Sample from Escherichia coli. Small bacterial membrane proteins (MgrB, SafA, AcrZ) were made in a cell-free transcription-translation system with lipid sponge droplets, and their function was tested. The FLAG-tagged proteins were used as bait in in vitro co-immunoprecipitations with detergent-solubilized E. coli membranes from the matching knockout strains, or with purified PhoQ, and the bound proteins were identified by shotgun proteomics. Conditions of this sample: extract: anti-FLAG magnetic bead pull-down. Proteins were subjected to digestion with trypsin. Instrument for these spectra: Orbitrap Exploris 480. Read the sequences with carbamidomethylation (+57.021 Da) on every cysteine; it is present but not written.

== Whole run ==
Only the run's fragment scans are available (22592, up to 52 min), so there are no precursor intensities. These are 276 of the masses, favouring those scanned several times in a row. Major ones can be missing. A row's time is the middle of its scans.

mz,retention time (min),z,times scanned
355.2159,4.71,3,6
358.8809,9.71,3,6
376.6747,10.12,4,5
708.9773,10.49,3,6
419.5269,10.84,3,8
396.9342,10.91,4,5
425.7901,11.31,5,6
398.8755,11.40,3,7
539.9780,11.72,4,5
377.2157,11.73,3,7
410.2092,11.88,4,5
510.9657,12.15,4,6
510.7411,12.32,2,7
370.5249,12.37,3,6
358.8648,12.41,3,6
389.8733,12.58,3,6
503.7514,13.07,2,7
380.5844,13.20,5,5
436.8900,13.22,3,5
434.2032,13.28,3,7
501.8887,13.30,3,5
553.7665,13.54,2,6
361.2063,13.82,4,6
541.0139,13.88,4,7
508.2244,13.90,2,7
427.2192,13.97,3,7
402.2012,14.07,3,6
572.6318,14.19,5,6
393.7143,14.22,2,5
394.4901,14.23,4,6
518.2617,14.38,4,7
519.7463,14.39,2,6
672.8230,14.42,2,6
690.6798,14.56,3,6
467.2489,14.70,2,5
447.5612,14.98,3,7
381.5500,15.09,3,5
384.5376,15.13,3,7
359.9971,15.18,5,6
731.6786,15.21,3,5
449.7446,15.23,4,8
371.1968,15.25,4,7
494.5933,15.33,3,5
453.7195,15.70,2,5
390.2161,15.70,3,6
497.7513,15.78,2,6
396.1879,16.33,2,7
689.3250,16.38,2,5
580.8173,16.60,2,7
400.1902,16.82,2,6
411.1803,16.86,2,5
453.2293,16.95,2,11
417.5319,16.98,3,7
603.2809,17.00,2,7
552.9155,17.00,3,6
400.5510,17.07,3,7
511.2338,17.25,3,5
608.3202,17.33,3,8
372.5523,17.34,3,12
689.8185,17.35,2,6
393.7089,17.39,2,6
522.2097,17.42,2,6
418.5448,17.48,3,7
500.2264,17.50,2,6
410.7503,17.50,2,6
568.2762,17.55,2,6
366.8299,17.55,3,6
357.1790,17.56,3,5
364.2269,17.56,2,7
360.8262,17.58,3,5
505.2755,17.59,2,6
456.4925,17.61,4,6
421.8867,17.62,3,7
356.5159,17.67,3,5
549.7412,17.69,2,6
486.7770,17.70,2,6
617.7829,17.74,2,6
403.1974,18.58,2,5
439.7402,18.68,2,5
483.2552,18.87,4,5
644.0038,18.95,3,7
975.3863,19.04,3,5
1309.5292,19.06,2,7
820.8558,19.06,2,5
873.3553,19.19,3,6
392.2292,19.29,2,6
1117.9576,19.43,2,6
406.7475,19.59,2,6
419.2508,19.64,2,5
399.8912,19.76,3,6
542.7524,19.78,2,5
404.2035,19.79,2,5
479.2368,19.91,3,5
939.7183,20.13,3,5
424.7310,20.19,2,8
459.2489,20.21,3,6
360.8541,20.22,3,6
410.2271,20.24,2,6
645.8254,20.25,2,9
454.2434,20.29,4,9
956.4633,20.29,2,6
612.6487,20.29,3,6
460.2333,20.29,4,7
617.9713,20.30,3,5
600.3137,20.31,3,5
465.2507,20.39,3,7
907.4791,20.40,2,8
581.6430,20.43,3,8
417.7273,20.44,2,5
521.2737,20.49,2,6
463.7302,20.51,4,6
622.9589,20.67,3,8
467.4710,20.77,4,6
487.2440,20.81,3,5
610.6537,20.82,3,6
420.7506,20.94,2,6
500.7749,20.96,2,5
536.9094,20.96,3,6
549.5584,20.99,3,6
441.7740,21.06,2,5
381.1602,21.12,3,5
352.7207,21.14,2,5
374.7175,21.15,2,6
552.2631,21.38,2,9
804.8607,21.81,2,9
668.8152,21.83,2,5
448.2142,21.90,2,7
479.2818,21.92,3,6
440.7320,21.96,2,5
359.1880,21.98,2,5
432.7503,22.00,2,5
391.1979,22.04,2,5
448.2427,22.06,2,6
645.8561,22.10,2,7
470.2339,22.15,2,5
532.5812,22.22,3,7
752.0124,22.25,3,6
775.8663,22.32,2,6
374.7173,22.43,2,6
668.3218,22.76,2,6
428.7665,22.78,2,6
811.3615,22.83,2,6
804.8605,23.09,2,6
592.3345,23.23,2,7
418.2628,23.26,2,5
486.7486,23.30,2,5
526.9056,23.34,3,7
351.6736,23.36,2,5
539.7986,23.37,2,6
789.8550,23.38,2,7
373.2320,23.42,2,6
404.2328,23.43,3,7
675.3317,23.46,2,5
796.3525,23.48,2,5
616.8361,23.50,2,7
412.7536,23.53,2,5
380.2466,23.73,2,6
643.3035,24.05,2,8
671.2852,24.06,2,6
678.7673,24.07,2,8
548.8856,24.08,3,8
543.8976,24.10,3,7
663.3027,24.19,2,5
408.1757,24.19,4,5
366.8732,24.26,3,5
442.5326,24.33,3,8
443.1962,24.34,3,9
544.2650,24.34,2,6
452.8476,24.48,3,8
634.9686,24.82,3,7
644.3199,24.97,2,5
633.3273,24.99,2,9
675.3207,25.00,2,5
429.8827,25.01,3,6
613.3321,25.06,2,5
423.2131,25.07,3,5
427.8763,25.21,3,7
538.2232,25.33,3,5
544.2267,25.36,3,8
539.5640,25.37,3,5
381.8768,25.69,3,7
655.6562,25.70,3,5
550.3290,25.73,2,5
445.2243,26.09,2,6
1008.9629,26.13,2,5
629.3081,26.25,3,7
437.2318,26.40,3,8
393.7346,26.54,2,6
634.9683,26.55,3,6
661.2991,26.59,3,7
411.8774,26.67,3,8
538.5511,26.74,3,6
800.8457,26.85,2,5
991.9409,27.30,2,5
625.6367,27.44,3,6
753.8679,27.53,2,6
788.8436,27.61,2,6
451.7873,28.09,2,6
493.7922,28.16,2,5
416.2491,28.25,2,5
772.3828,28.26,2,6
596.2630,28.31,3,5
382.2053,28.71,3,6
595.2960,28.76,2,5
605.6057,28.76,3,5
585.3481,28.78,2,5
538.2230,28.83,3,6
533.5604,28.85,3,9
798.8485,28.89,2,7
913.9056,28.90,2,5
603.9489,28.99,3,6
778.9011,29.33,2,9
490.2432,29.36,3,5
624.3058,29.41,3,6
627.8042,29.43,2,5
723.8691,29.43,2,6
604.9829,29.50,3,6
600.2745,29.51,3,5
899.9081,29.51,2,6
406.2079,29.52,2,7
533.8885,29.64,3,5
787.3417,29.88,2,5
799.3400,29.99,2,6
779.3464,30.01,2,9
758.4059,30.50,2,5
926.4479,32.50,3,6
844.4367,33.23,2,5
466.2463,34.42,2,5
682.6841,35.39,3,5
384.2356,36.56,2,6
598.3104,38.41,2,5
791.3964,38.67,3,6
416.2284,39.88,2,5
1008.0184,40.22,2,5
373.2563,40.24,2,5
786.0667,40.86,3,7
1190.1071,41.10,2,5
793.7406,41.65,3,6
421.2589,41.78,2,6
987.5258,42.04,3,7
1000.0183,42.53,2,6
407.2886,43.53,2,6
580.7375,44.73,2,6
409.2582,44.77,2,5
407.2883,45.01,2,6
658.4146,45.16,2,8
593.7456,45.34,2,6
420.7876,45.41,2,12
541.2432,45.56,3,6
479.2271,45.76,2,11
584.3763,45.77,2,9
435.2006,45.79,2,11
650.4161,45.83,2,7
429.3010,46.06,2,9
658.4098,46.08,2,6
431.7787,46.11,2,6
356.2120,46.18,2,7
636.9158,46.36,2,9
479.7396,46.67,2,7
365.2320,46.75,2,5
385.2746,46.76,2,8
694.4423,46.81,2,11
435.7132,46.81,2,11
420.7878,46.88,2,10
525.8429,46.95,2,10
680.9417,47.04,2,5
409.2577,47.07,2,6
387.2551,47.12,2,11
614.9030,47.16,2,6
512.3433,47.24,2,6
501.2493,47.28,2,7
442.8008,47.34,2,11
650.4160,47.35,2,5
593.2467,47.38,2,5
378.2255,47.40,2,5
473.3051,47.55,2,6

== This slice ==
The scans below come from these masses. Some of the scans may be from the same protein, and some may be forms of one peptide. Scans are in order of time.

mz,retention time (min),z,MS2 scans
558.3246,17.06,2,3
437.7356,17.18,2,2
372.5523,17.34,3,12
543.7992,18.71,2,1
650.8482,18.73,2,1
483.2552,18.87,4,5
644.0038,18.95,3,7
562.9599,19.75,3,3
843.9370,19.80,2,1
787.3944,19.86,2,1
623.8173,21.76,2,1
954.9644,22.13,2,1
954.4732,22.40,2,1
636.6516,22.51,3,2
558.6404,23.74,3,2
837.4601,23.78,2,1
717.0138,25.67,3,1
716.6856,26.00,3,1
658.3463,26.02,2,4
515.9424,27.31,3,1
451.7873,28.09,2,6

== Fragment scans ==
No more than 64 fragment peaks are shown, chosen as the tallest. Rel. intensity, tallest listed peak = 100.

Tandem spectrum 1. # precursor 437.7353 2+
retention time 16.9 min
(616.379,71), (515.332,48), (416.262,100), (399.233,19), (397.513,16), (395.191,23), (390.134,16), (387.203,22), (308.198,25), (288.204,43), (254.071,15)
Suggested sequence: EETVQLR, confident, 99%
Source protein: Mechanosensitive channel MscK (mscK, P77338)
Annotation: y2 at 288.204, y3-NH3 at 399.233, y3 at 416.262, y4 at 515.332, y5 at 616.379

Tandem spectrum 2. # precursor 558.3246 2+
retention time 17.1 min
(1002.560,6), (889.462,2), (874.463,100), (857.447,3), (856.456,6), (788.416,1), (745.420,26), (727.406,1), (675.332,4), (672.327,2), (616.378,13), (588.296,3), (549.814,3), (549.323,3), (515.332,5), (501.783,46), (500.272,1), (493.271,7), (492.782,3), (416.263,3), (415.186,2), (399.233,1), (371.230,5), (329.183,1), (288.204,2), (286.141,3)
Compared with scan 1, the neutral mass is about 241.18 Da heavier. Recurring here: scan 1's y2, y3, y4 and y5.
Suggested sequence: IKEETVQLR, confident, 99%
Source protein: Mechanosensitive channel MscK (mscK, P77338)
Annotation: y2 at 288.204, int(TVQ) at 329.183, b3 at 371.230, y3-NH3 at 399.233, y3 at 416.263, y8-H2O++ at 492.782, y8-NH3++ at 493.271, b4 at 500.272, y8++ at 501.783, y4 at 515.332, precursor-H2O++ at 549.323, precursor-NH3++ at 549.814, y5 at 616.378, y6-H2O at 727.406, y6 at 745.420, y7-H2O at 856.456, y7 at 874.463, y8 at 1002.560

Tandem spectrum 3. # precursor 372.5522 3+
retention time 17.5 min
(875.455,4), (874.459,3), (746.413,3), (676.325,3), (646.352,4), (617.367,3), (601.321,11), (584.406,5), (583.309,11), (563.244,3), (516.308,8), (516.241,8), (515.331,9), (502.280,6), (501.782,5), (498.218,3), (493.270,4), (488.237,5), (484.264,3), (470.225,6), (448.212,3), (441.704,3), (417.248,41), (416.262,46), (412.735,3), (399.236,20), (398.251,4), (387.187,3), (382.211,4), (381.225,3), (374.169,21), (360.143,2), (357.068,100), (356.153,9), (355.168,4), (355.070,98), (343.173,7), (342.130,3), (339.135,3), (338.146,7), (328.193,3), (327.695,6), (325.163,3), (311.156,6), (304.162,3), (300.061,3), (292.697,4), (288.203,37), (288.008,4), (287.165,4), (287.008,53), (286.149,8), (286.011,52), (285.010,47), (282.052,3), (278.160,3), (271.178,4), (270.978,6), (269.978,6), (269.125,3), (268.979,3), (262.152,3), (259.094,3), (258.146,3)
Same neutral mass as scan 2, at another charge and at about the same time. The peaks in common include scan 2's y2, y3, y4, y7 and y8++.
Suggested sequence: IKEETVQLR, confident, 99%
Source protein: Mechanosensitive channel MscK (mscK, P77338)
Annotation: y2-NH3 at 271.178, y2 at 288.203, y3-H2O at 398.251, y3-NH3 at 399.236, y3 at 416.262, y8-NH3++ at 493.270, y8++ at 501.782, y4 at 515.331, b5-H2O at 583.309, b5 at 601.321, y7 at 874.459

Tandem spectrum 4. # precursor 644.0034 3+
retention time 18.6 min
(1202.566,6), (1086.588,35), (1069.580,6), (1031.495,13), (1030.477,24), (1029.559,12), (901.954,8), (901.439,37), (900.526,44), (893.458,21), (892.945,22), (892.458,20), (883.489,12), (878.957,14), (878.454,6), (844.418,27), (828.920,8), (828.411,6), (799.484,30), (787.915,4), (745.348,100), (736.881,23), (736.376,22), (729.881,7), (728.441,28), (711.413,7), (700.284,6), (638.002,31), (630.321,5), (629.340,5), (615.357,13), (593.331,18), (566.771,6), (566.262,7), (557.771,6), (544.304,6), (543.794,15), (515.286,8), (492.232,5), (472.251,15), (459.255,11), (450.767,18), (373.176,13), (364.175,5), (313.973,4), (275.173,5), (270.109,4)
Suggested sequence: SRLDGTDVGETALRPSQK, confident, 99%
Source protein: Mechanosensitive channel MscK (mscK, P77338)
Annotation: y2 at 275.173, b7-H2O++ at 364.175, b7++ at 373.176, y8++ at 450.767, y4 at 459.255, b4 at 472.251, y9++ at 515.286, y10++ at 543.794, b11++ at 566.262, y11++ at 593.331, y5 at 615.357, b6 at 630.321, precursor-H2O+++ at 638.002, y6-NH3 at 711.413, y6 at 728.441, y14++ at 729.881, b14++ at 736.376, b14++ M+1 at 736.881, b7 at 745.348, y7 at 799.484, b16++ at 828.411, b8 at 844.418, y8-NH3 at 883.489, b17++ at 892.458, y8 at 900.526, b9 at 901.439, y9 at 1029.559, b10 at 1030.477, y10-NH3 at 1069.580, y10 at 1086.588, b12 at 1202.566

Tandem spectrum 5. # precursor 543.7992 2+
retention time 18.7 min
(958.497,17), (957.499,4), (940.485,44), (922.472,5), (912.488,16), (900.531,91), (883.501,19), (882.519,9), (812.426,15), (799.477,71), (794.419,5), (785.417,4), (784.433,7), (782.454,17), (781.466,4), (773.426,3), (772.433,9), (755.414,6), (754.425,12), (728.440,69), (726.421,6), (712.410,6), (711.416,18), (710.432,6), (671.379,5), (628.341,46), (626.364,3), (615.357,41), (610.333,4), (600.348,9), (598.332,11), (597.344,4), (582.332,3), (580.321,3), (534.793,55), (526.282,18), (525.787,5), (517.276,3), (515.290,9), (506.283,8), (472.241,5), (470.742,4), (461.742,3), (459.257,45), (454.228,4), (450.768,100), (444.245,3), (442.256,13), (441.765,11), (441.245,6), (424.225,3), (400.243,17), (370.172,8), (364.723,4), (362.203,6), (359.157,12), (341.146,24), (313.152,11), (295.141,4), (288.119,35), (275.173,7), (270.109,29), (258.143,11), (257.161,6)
Compared with scan 4, the neutral mass is about 843.40 Da lighter. The peaks in common include that scan's y2, y4, y5, y6, y7, y8, y8++ and y9++. Moved by the same mass: scan 4's b12 to 359.157 (b4 here).
Suggested sequence: GETALRPSQK, confident, 99%
Source protein: Mechanosensitive channel MscK (mscK, P77338)
Annotation: y2-H2O at 257.161, y2-NH3 at 258.143, b3-H2O at 270.109, y2 at 275.173, b3 at 288.119, int(PSQ-H2O) at 295.141, int(PSQ) at 313.152, b4-H2O at 341.146, b4 at 359.157, y3 at 362.203, y6++ at 364.723, y7++ at 400.243, y4-H2O at 441.245, y8-H2O++ at 441.765, y8-NH3++ at 442.256, a5 at 444.245, y8++ at 450.768, b5-H2O at 454.228, y4 at 459.257, b9-H2O++ at 461.742, b9++ at 470.742, b5 at 472.241, y9-H2O++ at 506.283, y9++ at 515.290, precursor-H2O++ at 534.793, y5-H2O at 597.344, y5-NH3 at 598.332, a6 at 600.348, b6-H2O at 610.333, y5 at 615.357, b6 at 628.341, y6-H2O at 710.432, y6-NH3 at 711.416, y6 at 728.440, y7-H2O at 781.466, y7-NH3 at 782.454, a8 at 784.433, b8-H2O at 794.419, y7 at 799.477, b8 at 812.426, y8-H2O at 882.519, y8-NH3 at 883.501, y8 at 900.531, a9 at 912.488, b9-H2O at 922.472, b9 at 940.485

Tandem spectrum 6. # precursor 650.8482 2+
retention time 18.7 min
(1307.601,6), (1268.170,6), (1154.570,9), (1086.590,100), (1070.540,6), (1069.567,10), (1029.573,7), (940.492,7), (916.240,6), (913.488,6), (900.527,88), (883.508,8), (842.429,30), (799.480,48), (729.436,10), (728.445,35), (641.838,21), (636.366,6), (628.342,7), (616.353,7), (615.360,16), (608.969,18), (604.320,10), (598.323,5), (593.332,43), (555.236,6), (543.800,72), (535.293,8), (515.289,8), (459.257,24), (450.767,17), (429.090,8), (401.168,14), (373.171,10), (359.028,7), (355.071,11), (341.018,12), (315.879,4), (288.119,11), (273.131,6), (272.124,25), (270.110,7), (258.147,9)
Compared with scan 5, the neutral mass is about 214.10 Da heavier. Shared peaks include scan 5's y4, y5, y6, y7, y8, y8++ and y9++. Shifted by that mass: scan 5's b6 to 842.429 (b8 here), b9 to 1154.570 (b11 here).
Suggested sequence: DVGETALRPSQK, confident, 99%
Source protein: Mechanosensitive channel MscK (mscK, P77338)
Annotation: y2-NH3 at 258.147, int(GET-H2O) at 270.110, b3 at 272.124, int(GET) at 288.119, a4 at 373.171, b4 at 401.168, y8++ at 450.767, y4 at 459.257, y9++ at 515.289, y10-NH3++ at 535.293, y10++ at 543.800, b6-H2O at 555.236, y11++ at 593.332, y5 at 615.360, precursor-H2O++ at 641.838, y6 at 728.445, y7 at 799.480, b8 at 842.429, y8-NH3 at 883.508, y8 at 900.527, y9 at 1029.573, y10-NH3 at 1069.567, y10 at 1086.590, b11 at 1154.570

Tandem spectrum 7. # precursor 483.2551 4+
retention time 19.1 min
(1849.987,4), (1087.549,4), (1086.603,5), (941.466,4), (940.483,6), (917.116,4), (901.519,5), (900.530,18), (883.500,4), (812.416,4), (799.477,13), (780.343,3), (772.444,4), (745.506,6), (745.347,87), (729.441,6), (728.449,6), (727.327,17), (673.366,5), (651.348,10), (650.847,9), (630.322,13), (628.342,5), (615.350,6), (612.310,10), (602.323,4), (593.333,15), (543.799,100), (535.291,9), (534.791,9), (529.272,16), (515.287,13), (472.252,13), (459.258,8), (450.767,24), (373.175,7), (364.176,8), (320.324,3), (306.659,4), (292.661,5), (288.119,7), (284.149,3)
Same neutral mass as scan 4, in a different charge state and at about the same time. The peaks in common include scan 4's y6, y7, y8, y8++, y9++, y10, y10++ and y11++.
Suggested sequence: SRLDGTDVGETALRPSQK, confident, 99%
Source protein: Mechanosensitive channel MscK (mscK, P77338)
Annotation: int(GET) at 288.119, b6-H2O++ at 306.659, b7-H2O++ at 364.176, b7++ at 373.175, y8++ at 450.767, y4 at 459.258, b4 at 472.252, y9++ at 515.287, b5 at 529.272, y10-H2O++ at 534.791, y10-NH3++ at 535.291, y10++ at 543.799, y11++ at 593.333, a6 at 602.323, b6-H2O at 612.310, y5 at 615.350, b6 at 630.322, y12++ at 650.847, y12++ M+1 at 651.348, b7-H2O at 727.327, y6 at 728.449, b7 at 745.347, y7 at 799.477, y8-NH3 at 883.500, y8 at 900.530, y10 at 1086.603

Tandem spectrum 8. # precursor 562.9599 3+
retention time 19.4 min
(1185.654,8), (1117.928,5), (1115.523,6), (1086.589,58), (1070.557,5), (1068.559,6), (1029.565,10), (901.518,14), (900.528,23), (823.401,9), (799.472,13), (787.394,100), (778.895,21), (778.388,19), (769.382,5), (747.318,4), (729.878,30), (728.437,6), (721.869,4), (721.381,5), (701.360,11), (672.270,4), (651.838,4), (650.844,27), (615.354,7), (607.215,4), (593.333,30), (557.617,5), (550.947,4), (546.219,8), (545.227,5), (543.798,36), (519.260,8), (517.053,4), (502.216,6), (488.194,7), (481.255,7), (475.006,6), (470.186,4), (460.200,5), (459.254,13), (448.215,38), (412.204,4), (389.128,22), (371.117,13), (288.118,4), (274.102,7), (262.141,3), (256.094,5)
Compared with scan 4, the neutral mass is about 243.13 Da lighter. Shared peaks include scan 4's y6, y7, y8, y9, y10, y10++, y11++ and y14++. Shifted by that mass: that scan's b7 to 502.216 (b5 here).
Suggested sequence: LDGTDVGETALRPSQK, confident, 99%
Source protein: Mechanosensitive channel MscK (mscK, P77338)
Annotation: int(DGT-H2O) at 256.094, int(DGT) at 274.102, int(GET) at 288.118, int(DGTD) at 389.128, y4 at 459.254, b5 at 502.216, y10++ at 543.798, y11++ at 593.333, y5 at 615.354, y12++ at 650.844, y13++ at 701.360, y6 at 728.437, y14++ at 729.878, y15-H2O++ at 778.388, y15-H2O++ M+1 at 778.895, y15++ at 787.394, y7 at 799.472, y8 at 900.528, y9 at 1029.565, y10-H2O at 1068.559, y10 at 1086.589, y11 at 1185.654

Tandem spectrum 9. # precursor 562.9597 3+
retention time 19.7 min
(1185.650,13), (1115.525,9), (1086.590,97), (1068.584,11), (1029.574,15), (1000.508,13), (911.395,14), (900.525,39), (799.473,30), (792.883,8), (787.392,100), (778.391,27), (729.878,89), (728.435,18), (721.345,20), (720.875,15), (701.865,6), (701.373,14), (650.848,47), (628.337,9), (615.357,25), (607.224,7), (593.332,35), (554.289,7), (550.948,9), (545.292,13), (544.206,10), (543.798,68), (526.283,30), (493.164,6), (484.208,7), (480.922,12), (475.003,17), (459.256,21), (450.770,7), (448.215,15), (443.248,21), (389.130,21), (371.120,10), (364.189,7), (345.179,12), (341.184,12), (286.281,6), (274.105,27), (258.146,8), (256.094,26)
Same precursor as scan 8 and at about the same time. Shared peaks include that scan's y10, y10++, y11, y11++, y12++, y13++, y14++ and y15++.
Suggested sequence: LDGTDVGETALRPSQK, confident, 99%
Source protein: Mechanosensitive channel MscK (mscK, P77338)
Annotation: int(DGT-H2O) at 256.094, a3 at 258.146, int(DGT) at 274.105, y3-NH3 at 345.179, int(DGTD) at 389.130, y8++ at 450.770, y4 at 459.256, b5-H2O at 484.208, y10++ at 543.798, y11++ at 593.332, y5 at 615.357, y12++ at 650.848, y13++ at 701.373, y14-H2O++ at 720.875, y6 at 728.435, y14++ at 729.878, y15-H2O++ at 778.391, y15++ at 787.392, y7 at 799.473, y8 at 900.525, y9 at 1029.574, y10-H2O at 1068.584, y10 at 1086.590, y11 at 1185.650

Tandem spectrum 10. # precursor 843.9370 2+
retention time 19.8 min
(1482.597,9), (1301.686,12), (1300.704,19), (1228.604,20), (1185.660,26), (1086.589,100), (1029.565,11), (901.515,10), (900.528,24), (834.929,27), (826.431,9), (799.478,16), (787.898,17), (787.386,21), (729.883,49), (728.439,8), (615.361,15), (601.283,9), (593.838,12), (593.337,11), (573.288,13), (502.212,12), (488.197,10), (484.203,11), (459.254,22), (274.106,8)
Same neutral mass as scan 8, in a different charge state and at about the same time. Shared peaks include scan 8's y7, y8, y9, y10, y11, y11++, y14++ and y15++.
Suggested sequence: LDGTDVGETALRPSQK, confident, 99%
Source protein: Mechanosensitive channel MscK (mscK, P77338)
Annotation: y4 at 459.254, b5-H2O at 484.203, b5 at 502.212, a6 at 573.288, y11++ at 593.337, y11++ M+1 at 593.838, b6 at 601.283, y5 at 615.361, y6 at 728.439, y14++ at 729.883, y15++ at 787.386, y7 at 799.478, precursor-H2O++ at 834.929, y8 at 900.528, y9 at 1029.565, y10 at 1086.589, y11 at 1185.660, b12 at 1228.604, y12 at 1300.704

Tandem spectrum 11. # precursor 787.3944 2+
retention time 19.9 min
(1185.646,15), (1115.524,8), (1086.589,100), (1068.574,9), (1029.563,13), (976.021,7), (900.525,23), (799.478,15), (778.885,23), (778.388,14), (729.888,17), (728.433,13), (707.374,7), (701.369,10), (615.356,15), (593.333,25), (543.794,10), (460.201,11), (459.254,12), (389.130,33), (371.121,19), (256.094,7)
Against scan 9, the neutral mass is about 113.08 Da lighter. Recurring here: scan 9's y8, y9, y10, y10++, y11, y11++, y13++ and y14++.
Suggested sequence: DGTDVGETALRPSQK, confident, 99%
Source protein: Mechanosensitive channel MscK (mscK, P77338)
Annotation: b3-H2O at 256.094, b4-H2O at 371.121, b4 at 389.130, y4 at 459.254, y10++ at 543.794, y11++ at 593.333, y5 at 615.356, y13++ at 701.369, y6 at 728.433, y14++ at 729.888, precursor-H2O++ at 778.388, precursor-NH3++ at 778.885, y7 at 799.478, y8 at 900.525, y9 at 1029.563, y10-H2O at 1068.574, y10 at 1086.589, b11 at 1115.524, y11 at 1185.646

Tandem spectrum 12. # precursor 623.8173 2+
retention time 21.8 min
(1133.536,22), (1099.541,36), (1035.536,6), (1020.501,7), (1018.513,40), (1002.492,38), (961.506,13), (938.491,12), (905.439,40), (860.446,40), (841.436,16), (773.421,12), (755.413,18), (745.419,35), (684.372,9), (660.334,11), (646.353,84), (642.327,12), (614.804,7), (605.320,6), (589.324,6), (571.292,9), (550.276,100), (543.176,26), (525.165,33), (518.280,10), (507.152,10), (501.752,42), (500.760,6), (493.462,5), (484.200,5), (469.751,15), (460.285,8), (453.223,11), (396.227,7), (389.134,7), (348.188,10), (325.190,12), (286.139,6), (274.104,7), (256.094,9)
Compared with scan 9, the neutral mass is about 440.24 Da lighter. Moved by the same mass: scan 9's y8 to 460.285 (y4 here), y9 to 589.324 (y5 here), y10 to 646.353 (y6 here), y11 to 745.419 (y7 here).
Suggested sequence: LDGTDVGETALR, confident, 99%
Source protein: Mechanosensitive channel MscK (mscK, P77338)
Annotation: int(DGT-H2O) at 256.094, int(DGT) at 274.104, b3 at 286.139, y4 at 460.285, b5-H2O at 484.200, y10-H2O++ at 500.760, y5 at 589.324, precursor-H2O++ at 614.804, y6 at 646.353, y7 at 745.419, y8 at 860.446, y9 at 961.506, y10 at 1018.513, y11 at 1133.536

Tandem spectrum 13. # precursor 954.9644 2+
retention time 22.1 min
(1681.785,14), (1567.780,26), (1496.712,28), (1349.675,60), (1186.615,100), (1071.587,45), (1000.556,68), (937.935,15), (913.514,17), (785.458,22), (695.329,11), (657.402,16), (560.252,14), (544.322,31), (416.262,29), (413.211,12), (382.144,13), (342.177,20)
Suggested sequence: VQNAM(ox)YN(deam)ASQQLQQIR, confident, 99%
Source protein: Mechanosensitive channel MscK (mscK, P77338)
Annotation: b3 at 342.177, int(AM(ox)Y) at 382.144, b4 at 413.211, y3 at 416.262, y4 at 544.322, b5 at 560.252, y5 at 657.402, y6 at 785.458, y7 at 913.514, y8 at 1000.556, y9 at 1071.587, y10 at 1186.615, y11 at 1349.675, y12 at 1496.712, y13 at 1567.780, y14 at 1681.785

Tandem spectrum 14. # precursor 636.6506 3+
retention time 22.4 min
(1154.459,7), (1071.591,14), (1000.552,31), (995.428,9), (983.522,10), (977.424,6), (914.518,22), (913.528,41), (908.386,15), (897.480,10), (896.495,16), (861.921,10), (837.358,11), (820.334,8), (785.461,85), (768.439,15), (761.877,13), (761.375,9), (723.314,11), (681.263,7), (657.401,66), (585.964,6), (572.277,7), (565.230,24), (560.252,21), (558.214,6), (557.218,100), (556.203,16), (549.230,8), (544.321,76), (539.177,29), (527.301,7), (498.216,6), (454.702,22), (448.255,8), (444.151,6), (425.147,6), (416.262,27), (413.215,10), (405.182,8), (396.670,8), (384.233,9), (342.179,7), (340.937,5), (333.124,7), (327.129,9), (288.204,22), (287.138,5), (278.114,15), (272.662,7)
Relative to scan 13, this peptide measures about 0.98 Da lighter. Recurring here: scan 13's b5, y3, y4, y5, y6, y7, y8 and y9.
Suggested sequence: VQNAM(ox)YNASQQLQQIR, confident, 99%
Source protein: Mechanosensitive channel MscK (mscK, P77338)
Annotation: y4++ at 272.662, int(YN) at 278.114, int(ASQ) at 287.138, y2 at 288.204, int(NAM(ox)) at 333.124, b3 at 342.179, b4 at 413.215, y3 at 416.262, int(M(ox)YN) at 425.147, y4-NH3 at 527.301, y4 at 544.321, b5 at 560.252, y5 at 657.401, b6 at 723.314, y6-NH3 at 768.439, y6 at 785.461, b7-NH3 at 820.334, b7 at 837.358, y7-NH3 at 896.495, b8 at 908.386, y7 at 913.528, b9-H2O at 977.424, y8-NH3 at 983.522, b9 at 995.428, y8 at 1000.552, y9 at 1071.591

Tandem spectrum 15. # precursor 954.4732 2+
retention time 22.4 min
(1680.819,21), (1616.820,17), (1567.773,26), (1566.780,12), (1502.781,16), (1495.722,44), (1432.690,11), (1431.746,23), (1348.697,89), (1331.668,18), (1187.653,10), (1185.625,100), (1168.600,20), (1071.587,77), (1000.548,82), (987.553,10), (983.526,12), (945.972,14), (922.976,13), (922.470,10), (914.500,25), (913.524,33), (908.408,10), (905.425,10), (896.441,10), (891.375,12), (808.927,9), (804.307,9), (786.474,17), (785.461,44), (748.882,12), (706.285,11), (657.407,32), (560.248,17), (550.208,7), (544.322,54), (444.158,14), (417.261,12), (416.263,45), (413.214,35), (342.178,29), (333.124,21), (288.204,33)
The same neutral mass as scan 14, at another charge and at about the same time. Recurring here: scan 14's y2, y3, y4, y5, y6, y7, y8 and y9.
Suggested sequence: VQNAM(ox)YNASQQLQQIR, confident, 99%
Source protein: Mechanosensitive channel MscK (mscK, P77338)
Annotation: y2 at 288.204, int(NAM(ox)) at 333.124, b3 at 342.178, b4 at 413.214, y3 at 416.263, y4 at 544.322, b5 at 560.248, y5 at 657.407, b6-NH3 at 706.285, y6 at 785.461, b8-NH3 at 891.375, y15-NH3++ at 896.441, b8 at 908.408, y7 at 913.524, precursor-CH4SO++ at 922.470, precursor-CH4SO++ M+1 at 922.976, precursor-NH3++ at 945.972, y8-NH3 at 983.526, y8 at 1000.548, y9 at 1071.587, y10-NH3 at 1168.600, y10 at 1185.625, y11-NH3 at 1331.668, y11 at 1348.697, y12-CH4SO at 1431.746, y12 at 1495.722, y13-CH4SO at 1502.781, y13 at 1566.780, y14-CH4SO at 1616.820, y14 at 1680.819

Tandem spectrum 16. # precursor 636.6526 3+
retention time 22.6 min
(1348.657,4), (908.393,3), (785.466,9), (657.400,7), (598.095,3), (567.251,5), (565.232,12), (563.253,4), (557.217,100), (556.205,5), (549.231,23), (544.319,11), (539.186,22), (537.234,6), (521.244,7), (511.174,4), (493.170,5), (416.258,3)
The same neutral mass as scan 15, at another charge and at about the same time. The peaks in common include scan 15's b8, y3, y4, y5 and y6.
Suggested sequence: VQNAM(ox)YNASQQLQQIR, fairly confident, 90%
Source protein: Mechanosensitive channel MscK (mscK, P77338)
Annotation: y3 at 416.258, y4 at 544.319, y5 at 657.400, y6 at 785.466, b8 at 908.393

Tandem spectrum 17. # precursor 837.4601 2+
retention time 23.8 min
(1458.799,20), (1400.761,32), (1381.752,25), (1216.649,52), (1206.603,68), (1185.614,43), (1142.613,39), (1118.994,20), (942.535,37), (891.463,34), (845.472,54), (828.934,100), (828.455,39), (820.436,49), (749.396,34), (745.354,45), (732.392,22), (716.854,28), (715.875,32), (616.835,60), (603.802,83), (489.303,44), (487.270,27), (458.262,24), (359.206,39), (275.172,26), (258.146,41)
Suggested sequence: KSLEGNTVLQDTLQK, fairly confident, 90%
Source protein: Mechanosensitive channel MscK (mscK, P77338)
Annotation: y2-NH3 at 258.146, y2 at 275.172, b4 at 458.262, y4 at 489.303, y6 at 732.392, precursor-H2O++ at 828.455, precursor-NH3++ at 828.934, y7 at 845.472, b9 at 942.535, y10-NH3 at 1142.613, b11 at 1185.614, y11 at 1216.649, b13-H2O at 1381.752, y13 at 1458.799
Probable co-eluting peptide: ALGPEPM(ox)AAAYVQPSR, charge 2, m/z 837.42; its peaks: y3 at 359.206, y6 at 749.396, y7 at 820.436, y11 at 1206.603

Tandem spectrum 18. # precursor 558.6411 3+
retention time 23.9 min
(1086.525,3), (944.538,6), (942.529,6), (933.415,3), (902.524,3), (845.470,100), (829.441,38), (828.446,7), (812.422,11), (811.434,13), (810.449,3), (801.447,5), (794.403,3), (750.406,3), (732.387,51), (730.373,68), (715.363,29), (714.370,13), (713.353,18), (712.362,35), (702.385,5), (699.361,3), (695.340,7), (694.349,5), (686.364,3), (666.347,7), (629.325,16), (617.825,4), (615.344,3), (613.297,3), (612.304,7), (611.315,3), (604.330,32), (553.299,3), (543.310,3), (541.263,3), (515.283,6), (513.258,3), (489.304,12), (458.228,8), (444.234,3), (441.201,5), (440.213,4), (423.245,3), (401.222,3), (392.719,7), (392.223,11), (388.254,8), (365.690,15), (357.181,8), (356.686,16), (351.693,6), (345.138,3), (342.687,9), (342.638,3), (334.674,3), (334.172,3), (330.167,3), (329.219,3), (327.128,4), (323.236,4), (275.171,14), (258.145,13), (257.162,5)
Same neutral mass as scan 17, at another charge and at about the same time. Recurring here: that scan's b9, y2, y4, y6 and y7.
Suggested sequence: KSLEGNTVLQDTLQK, confident, 99%
Source protein: Mechanosensitive channel MscK (mscK, P77338)
Annotation: y2-H2O at 257.162, b5++ at 258.145, y2 at 275.171, int(QDT-H2O) at 327.128, b3 at 329.219, int(SLE) at 330.167, int(QDT) at 345.138, b7-H2O++ at 356.686, b7-NH3++ at 357.181, b7++ at 365.690, y3 at 388.254, y7++ at 423.245, y4 at 489.304, b5 at 515.283, y5 at 604.330, b6-H2O at 611.315, b6-NH3 at 612.304, b6 at 629.325, b7-H2O at 712.362, b7-NH3 at 713.353, y6-H2O at 714.370, y6-NH3 at 715.363, b7 at 730.373, y6 at 732.387, a8 at 801.447, b8-H2O at 811.434, b8-NH3 at 812.422, y7-NH3 at 828.446, b8 at 829.441, y7 at 845.470, b9 at 942.529, y8 at 944.538

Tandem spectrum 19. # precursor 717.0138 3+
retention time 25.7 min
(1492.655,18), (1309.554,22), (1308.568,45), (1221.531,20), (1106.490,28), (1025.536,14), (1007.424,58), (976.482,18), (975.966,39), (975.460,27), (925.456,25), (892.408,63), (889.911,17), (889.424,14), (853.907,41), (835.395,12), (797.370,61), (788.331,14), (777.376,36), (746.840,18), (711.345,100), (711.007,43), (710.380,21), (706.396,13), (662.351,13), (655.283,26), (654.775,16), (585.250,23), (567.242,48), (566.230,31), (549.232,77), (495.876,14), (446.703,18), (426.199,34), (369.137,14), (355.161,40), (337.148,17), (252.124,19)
Suggested sequence: QATAALTALSDVDN(deam)DEETRK, confident, 99%
Source protein: Mechanosensitive channel MscK (mscK, P77338)
Annotation: b4-NH3 at 355.161, b5-NH3 at 426.199, y7++ at 446.703, y11++ at 654.775, y5 at 662.351, b8-H2O at 710.380, precursor-H2O+++ at 711.007, precursor-NH3+++ at 711.345, y13++ at 746.840, y6 at 777.376, y14++ at 797.370, y15++ at 853.907, y16++ at 889.424, y7 at 892.408, y18++ at 975.460, y18++ M+1 at 975.966, y8 at 1007.424, b11-H2O at 1025.536, y9 at 1106.490, y10 at 1221.531, y11 at 1308.568, y13 at 1492.655

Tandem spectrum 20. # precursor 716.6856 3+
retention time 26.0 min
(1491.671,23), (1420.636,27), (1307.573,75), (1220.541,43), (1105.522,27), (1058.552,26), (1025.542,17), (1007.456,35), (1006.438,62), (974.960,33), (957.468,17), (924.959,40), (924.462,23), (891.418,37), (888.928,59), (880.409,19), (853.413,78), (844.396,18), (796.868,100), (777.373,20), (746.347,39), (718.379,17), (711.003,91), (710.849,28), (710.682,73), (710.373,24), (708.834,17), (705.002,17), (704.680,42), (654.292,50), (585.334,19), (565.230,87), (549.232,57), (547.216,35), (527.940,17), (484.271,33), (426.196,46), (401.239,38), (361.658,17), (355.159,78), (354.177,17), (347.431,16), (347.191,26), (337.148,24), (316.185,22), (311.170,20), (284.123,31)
Against scan 19, the neutral mass is about 0.98 Da lighter. The peaks in common include that scan's y6. Shifted by that mass: that scan's y7 to 891.418, y8 to 1006.438, y9 to 1105.522, y10 to 1220.541, y11 to 1307.573.
Suggested sequence: QATAALTALSDVDNDEETRK, confident, 99%
Source protein: Mechanosensitive channel MscK (mscK, P77338)
Annotation: b3-NH3 at 284.123, b4-H2O at 354.177, b4-NH3 at 355.159, b5-NH3 at 426.196, y11++ at 654.292, b8-H2O at 710.373, precursor-H2O+++ at 710.682, precursor-NH3+++ at 711.003, y13++ at 746.347, y6 at 777.373, y14++ at 796.868, y15-H2O++ at 844.396, y15++ at 853.413, y16-NH3++ at 880.409, y16++ at 888.928, y7 at 891.418, y17++ at 924.462, y17++ M+1 at 924.959, y18++ at 974.960, y8 at 1006.438, b11-H2O at 1025.542, y9 at 1105.522, y10 at 1220.541, y11 at 1307.573, y12 at 1420.636, y13 at 1491.671

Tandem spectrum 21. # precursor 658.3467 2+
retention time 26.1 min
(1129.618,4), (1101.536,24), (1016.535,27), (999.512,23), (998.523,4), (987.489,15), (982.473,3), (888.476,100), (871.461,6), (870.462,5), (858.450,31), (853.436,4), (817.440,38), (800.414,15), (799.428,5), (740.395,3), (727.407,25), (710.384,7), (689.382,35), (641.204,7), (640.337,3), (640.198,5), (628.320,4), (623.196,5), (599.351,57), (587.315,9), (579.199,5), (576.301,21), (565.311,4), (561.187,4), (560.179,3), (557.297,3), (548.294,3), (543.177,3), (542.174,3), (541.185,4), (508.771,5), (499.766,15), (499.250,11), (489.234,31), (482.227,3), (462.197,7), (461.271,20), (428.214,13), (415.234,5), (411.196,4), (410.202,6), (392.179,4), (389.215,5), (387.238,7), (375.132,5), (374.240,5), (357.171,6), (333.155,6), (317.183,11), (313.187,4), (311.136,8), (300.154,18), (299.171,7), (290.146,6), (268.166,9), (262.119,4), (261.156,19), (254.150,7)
Suggested sequence: ADLQAQLDSLNK, confident, 99%
Source protein: Mechanosensitive channel MscK (mscK, P77338)
Annotation: y2 at 261.156, b3 at 300.154, int(LQA) at 313.187, y3 at 374.240, b4-H2O at 410.202, b4 at 428.214, y4 at 461.271, b5-NH3 at 482.227, b5 at 499.250, y9-H2O++ at 499.766, y9++ at 508.771, y10++ at 565.311, y5 at 576.301, y6 at 689.382, b7 at 740.395, y7-H2O at 799.428, y7-NH3 at 800.414, y7 at 817.440, y8-H2O at 870.462, y8 at 888.476, y9-H2O at 998.523, y9-NH3 at 999.512, y9 at 1016.535, y10 at 1129.618

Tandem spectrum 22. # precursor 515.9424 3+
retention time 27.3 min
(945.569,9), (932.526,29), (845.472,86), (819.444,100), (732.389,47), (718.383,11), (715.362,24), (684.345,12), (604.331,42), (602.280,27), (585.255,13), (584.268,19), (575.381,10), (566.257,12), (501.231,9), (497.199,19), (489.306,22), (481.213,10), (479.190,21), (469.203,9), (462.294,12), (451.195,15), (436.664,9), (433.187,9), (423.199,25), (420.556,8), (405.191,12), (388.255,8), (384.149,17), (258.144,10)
Relative to scan 18, this peptide measures about 128.10 Da lighter. The peaks in common include scan 18's y3, y4, y5, y6 and y7. Shifted by that mass: scan 18's b6 to 501.231 (b5 here), b7 to 602.280 (b6 here).
Suggested sequence: SLEGNTVLQDTLQK, confident, 99%
Source protein: Mechanosensitive channel MscK (mscK, P77338)
Annotation: y2-NH3 at 258.144, y3 at 388.255, y4 at 489.306, b5 at 501.231, b6-H2O at 584.268, b6-NH3 at 585.255, b6 at 602.280, y5 at 604.331, y6-NH3 at 715.362, y6 at 732.389, y7 at 845.472
Probable co-eluting peptide: VLDELTLTK, charge 2, m/z 516.30; its peaks: y4 at 462.294, y5 at 575.381, y7 at 819.444, y8 at 932.526

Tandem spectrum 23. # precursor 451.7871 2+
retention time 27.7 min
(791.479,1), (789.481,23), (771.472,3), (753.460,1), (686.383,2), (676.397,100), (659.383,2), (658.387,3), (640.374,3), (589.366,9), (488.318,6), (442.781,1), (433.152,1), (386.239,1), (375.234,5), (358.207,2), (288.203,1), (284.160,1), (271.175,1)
Suggested sequence: ILSTLSLR, confident, 99%
Source protein: Mechanosensitive channel MscK (mscK, P77338)
Annotation: y2-NH3 at 271.175, y2 at 288.203, y3-NH3 at 358.207, y3 at 375.234, y7-H2O++ at 386.239, precursor-H2O++ at 442.781, y4 at 488.318, y5 at 589.366, y6-H2O at 658.387, y6 at 676.397, y7-H2O at 771.472, y7 at 789.481

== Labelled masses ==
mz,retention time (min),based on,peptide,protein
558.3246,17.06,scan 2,IKEETVQLR,mscK
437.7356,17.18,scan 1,EETVQLR,mscK
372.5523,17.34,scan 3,IKEETVQLR,mscK
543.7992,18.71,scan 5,GETALRPSQK,mscK
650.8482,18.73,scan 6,DVGETALRPSQK,mscK
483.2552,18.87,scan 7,SRLDGTDVGETALRPSQK,mscK
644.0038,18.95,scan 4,SRLDGTDVGETALRPSQK,mscK
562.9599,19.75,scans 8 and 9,LDGTDVGETALRPSQK,mscK
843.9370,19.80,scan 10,LDGTDVGETALRPSQK,mscK
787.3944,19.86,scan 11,DGTDVGETALRPSQK,mscK
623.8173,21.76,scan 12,LDGTDVGETALR,mscK
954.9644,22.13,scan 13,VQNAM(ox)YN(deam)ASQQLQQIR,mscK
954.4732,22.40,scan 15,VQNAM(ox)YNASQQLQQIR,mscK
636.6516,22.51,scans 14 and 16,VQNAM(ox)YNASQQLQQIR,mscK
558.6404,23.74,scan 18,KSLEGNTVLQDTLQK,mscK
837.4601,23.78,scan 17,KSLEGNTVLQDTLQK,mscK
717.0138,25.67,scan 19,QATAALTALSDVDN(deam)DEETRK,mscK
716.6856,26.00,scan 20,QATAALTALSDVDNDEETRK,mscK
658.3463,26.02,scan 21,ADLQAQLDSLNK,mscK
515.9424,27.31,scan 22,SLEGNTVLQDTLQK,mscK
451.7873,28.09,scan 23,ILSTLSLR,mscK

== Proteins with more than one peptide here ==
- Scans 1, 2, 3, 4, 5, 6, 7, 8, 9, 10, 11, 12, 13, 14, 15, 16, 17, 18, 19, 20, 21, 22 and 23: 14 peptides of Mechanosensitive channel MscK (mscK, P77338). These scans cover residues 45-56, 84-92, 104-131, 168-201 and 220-234 of its 1120 residues.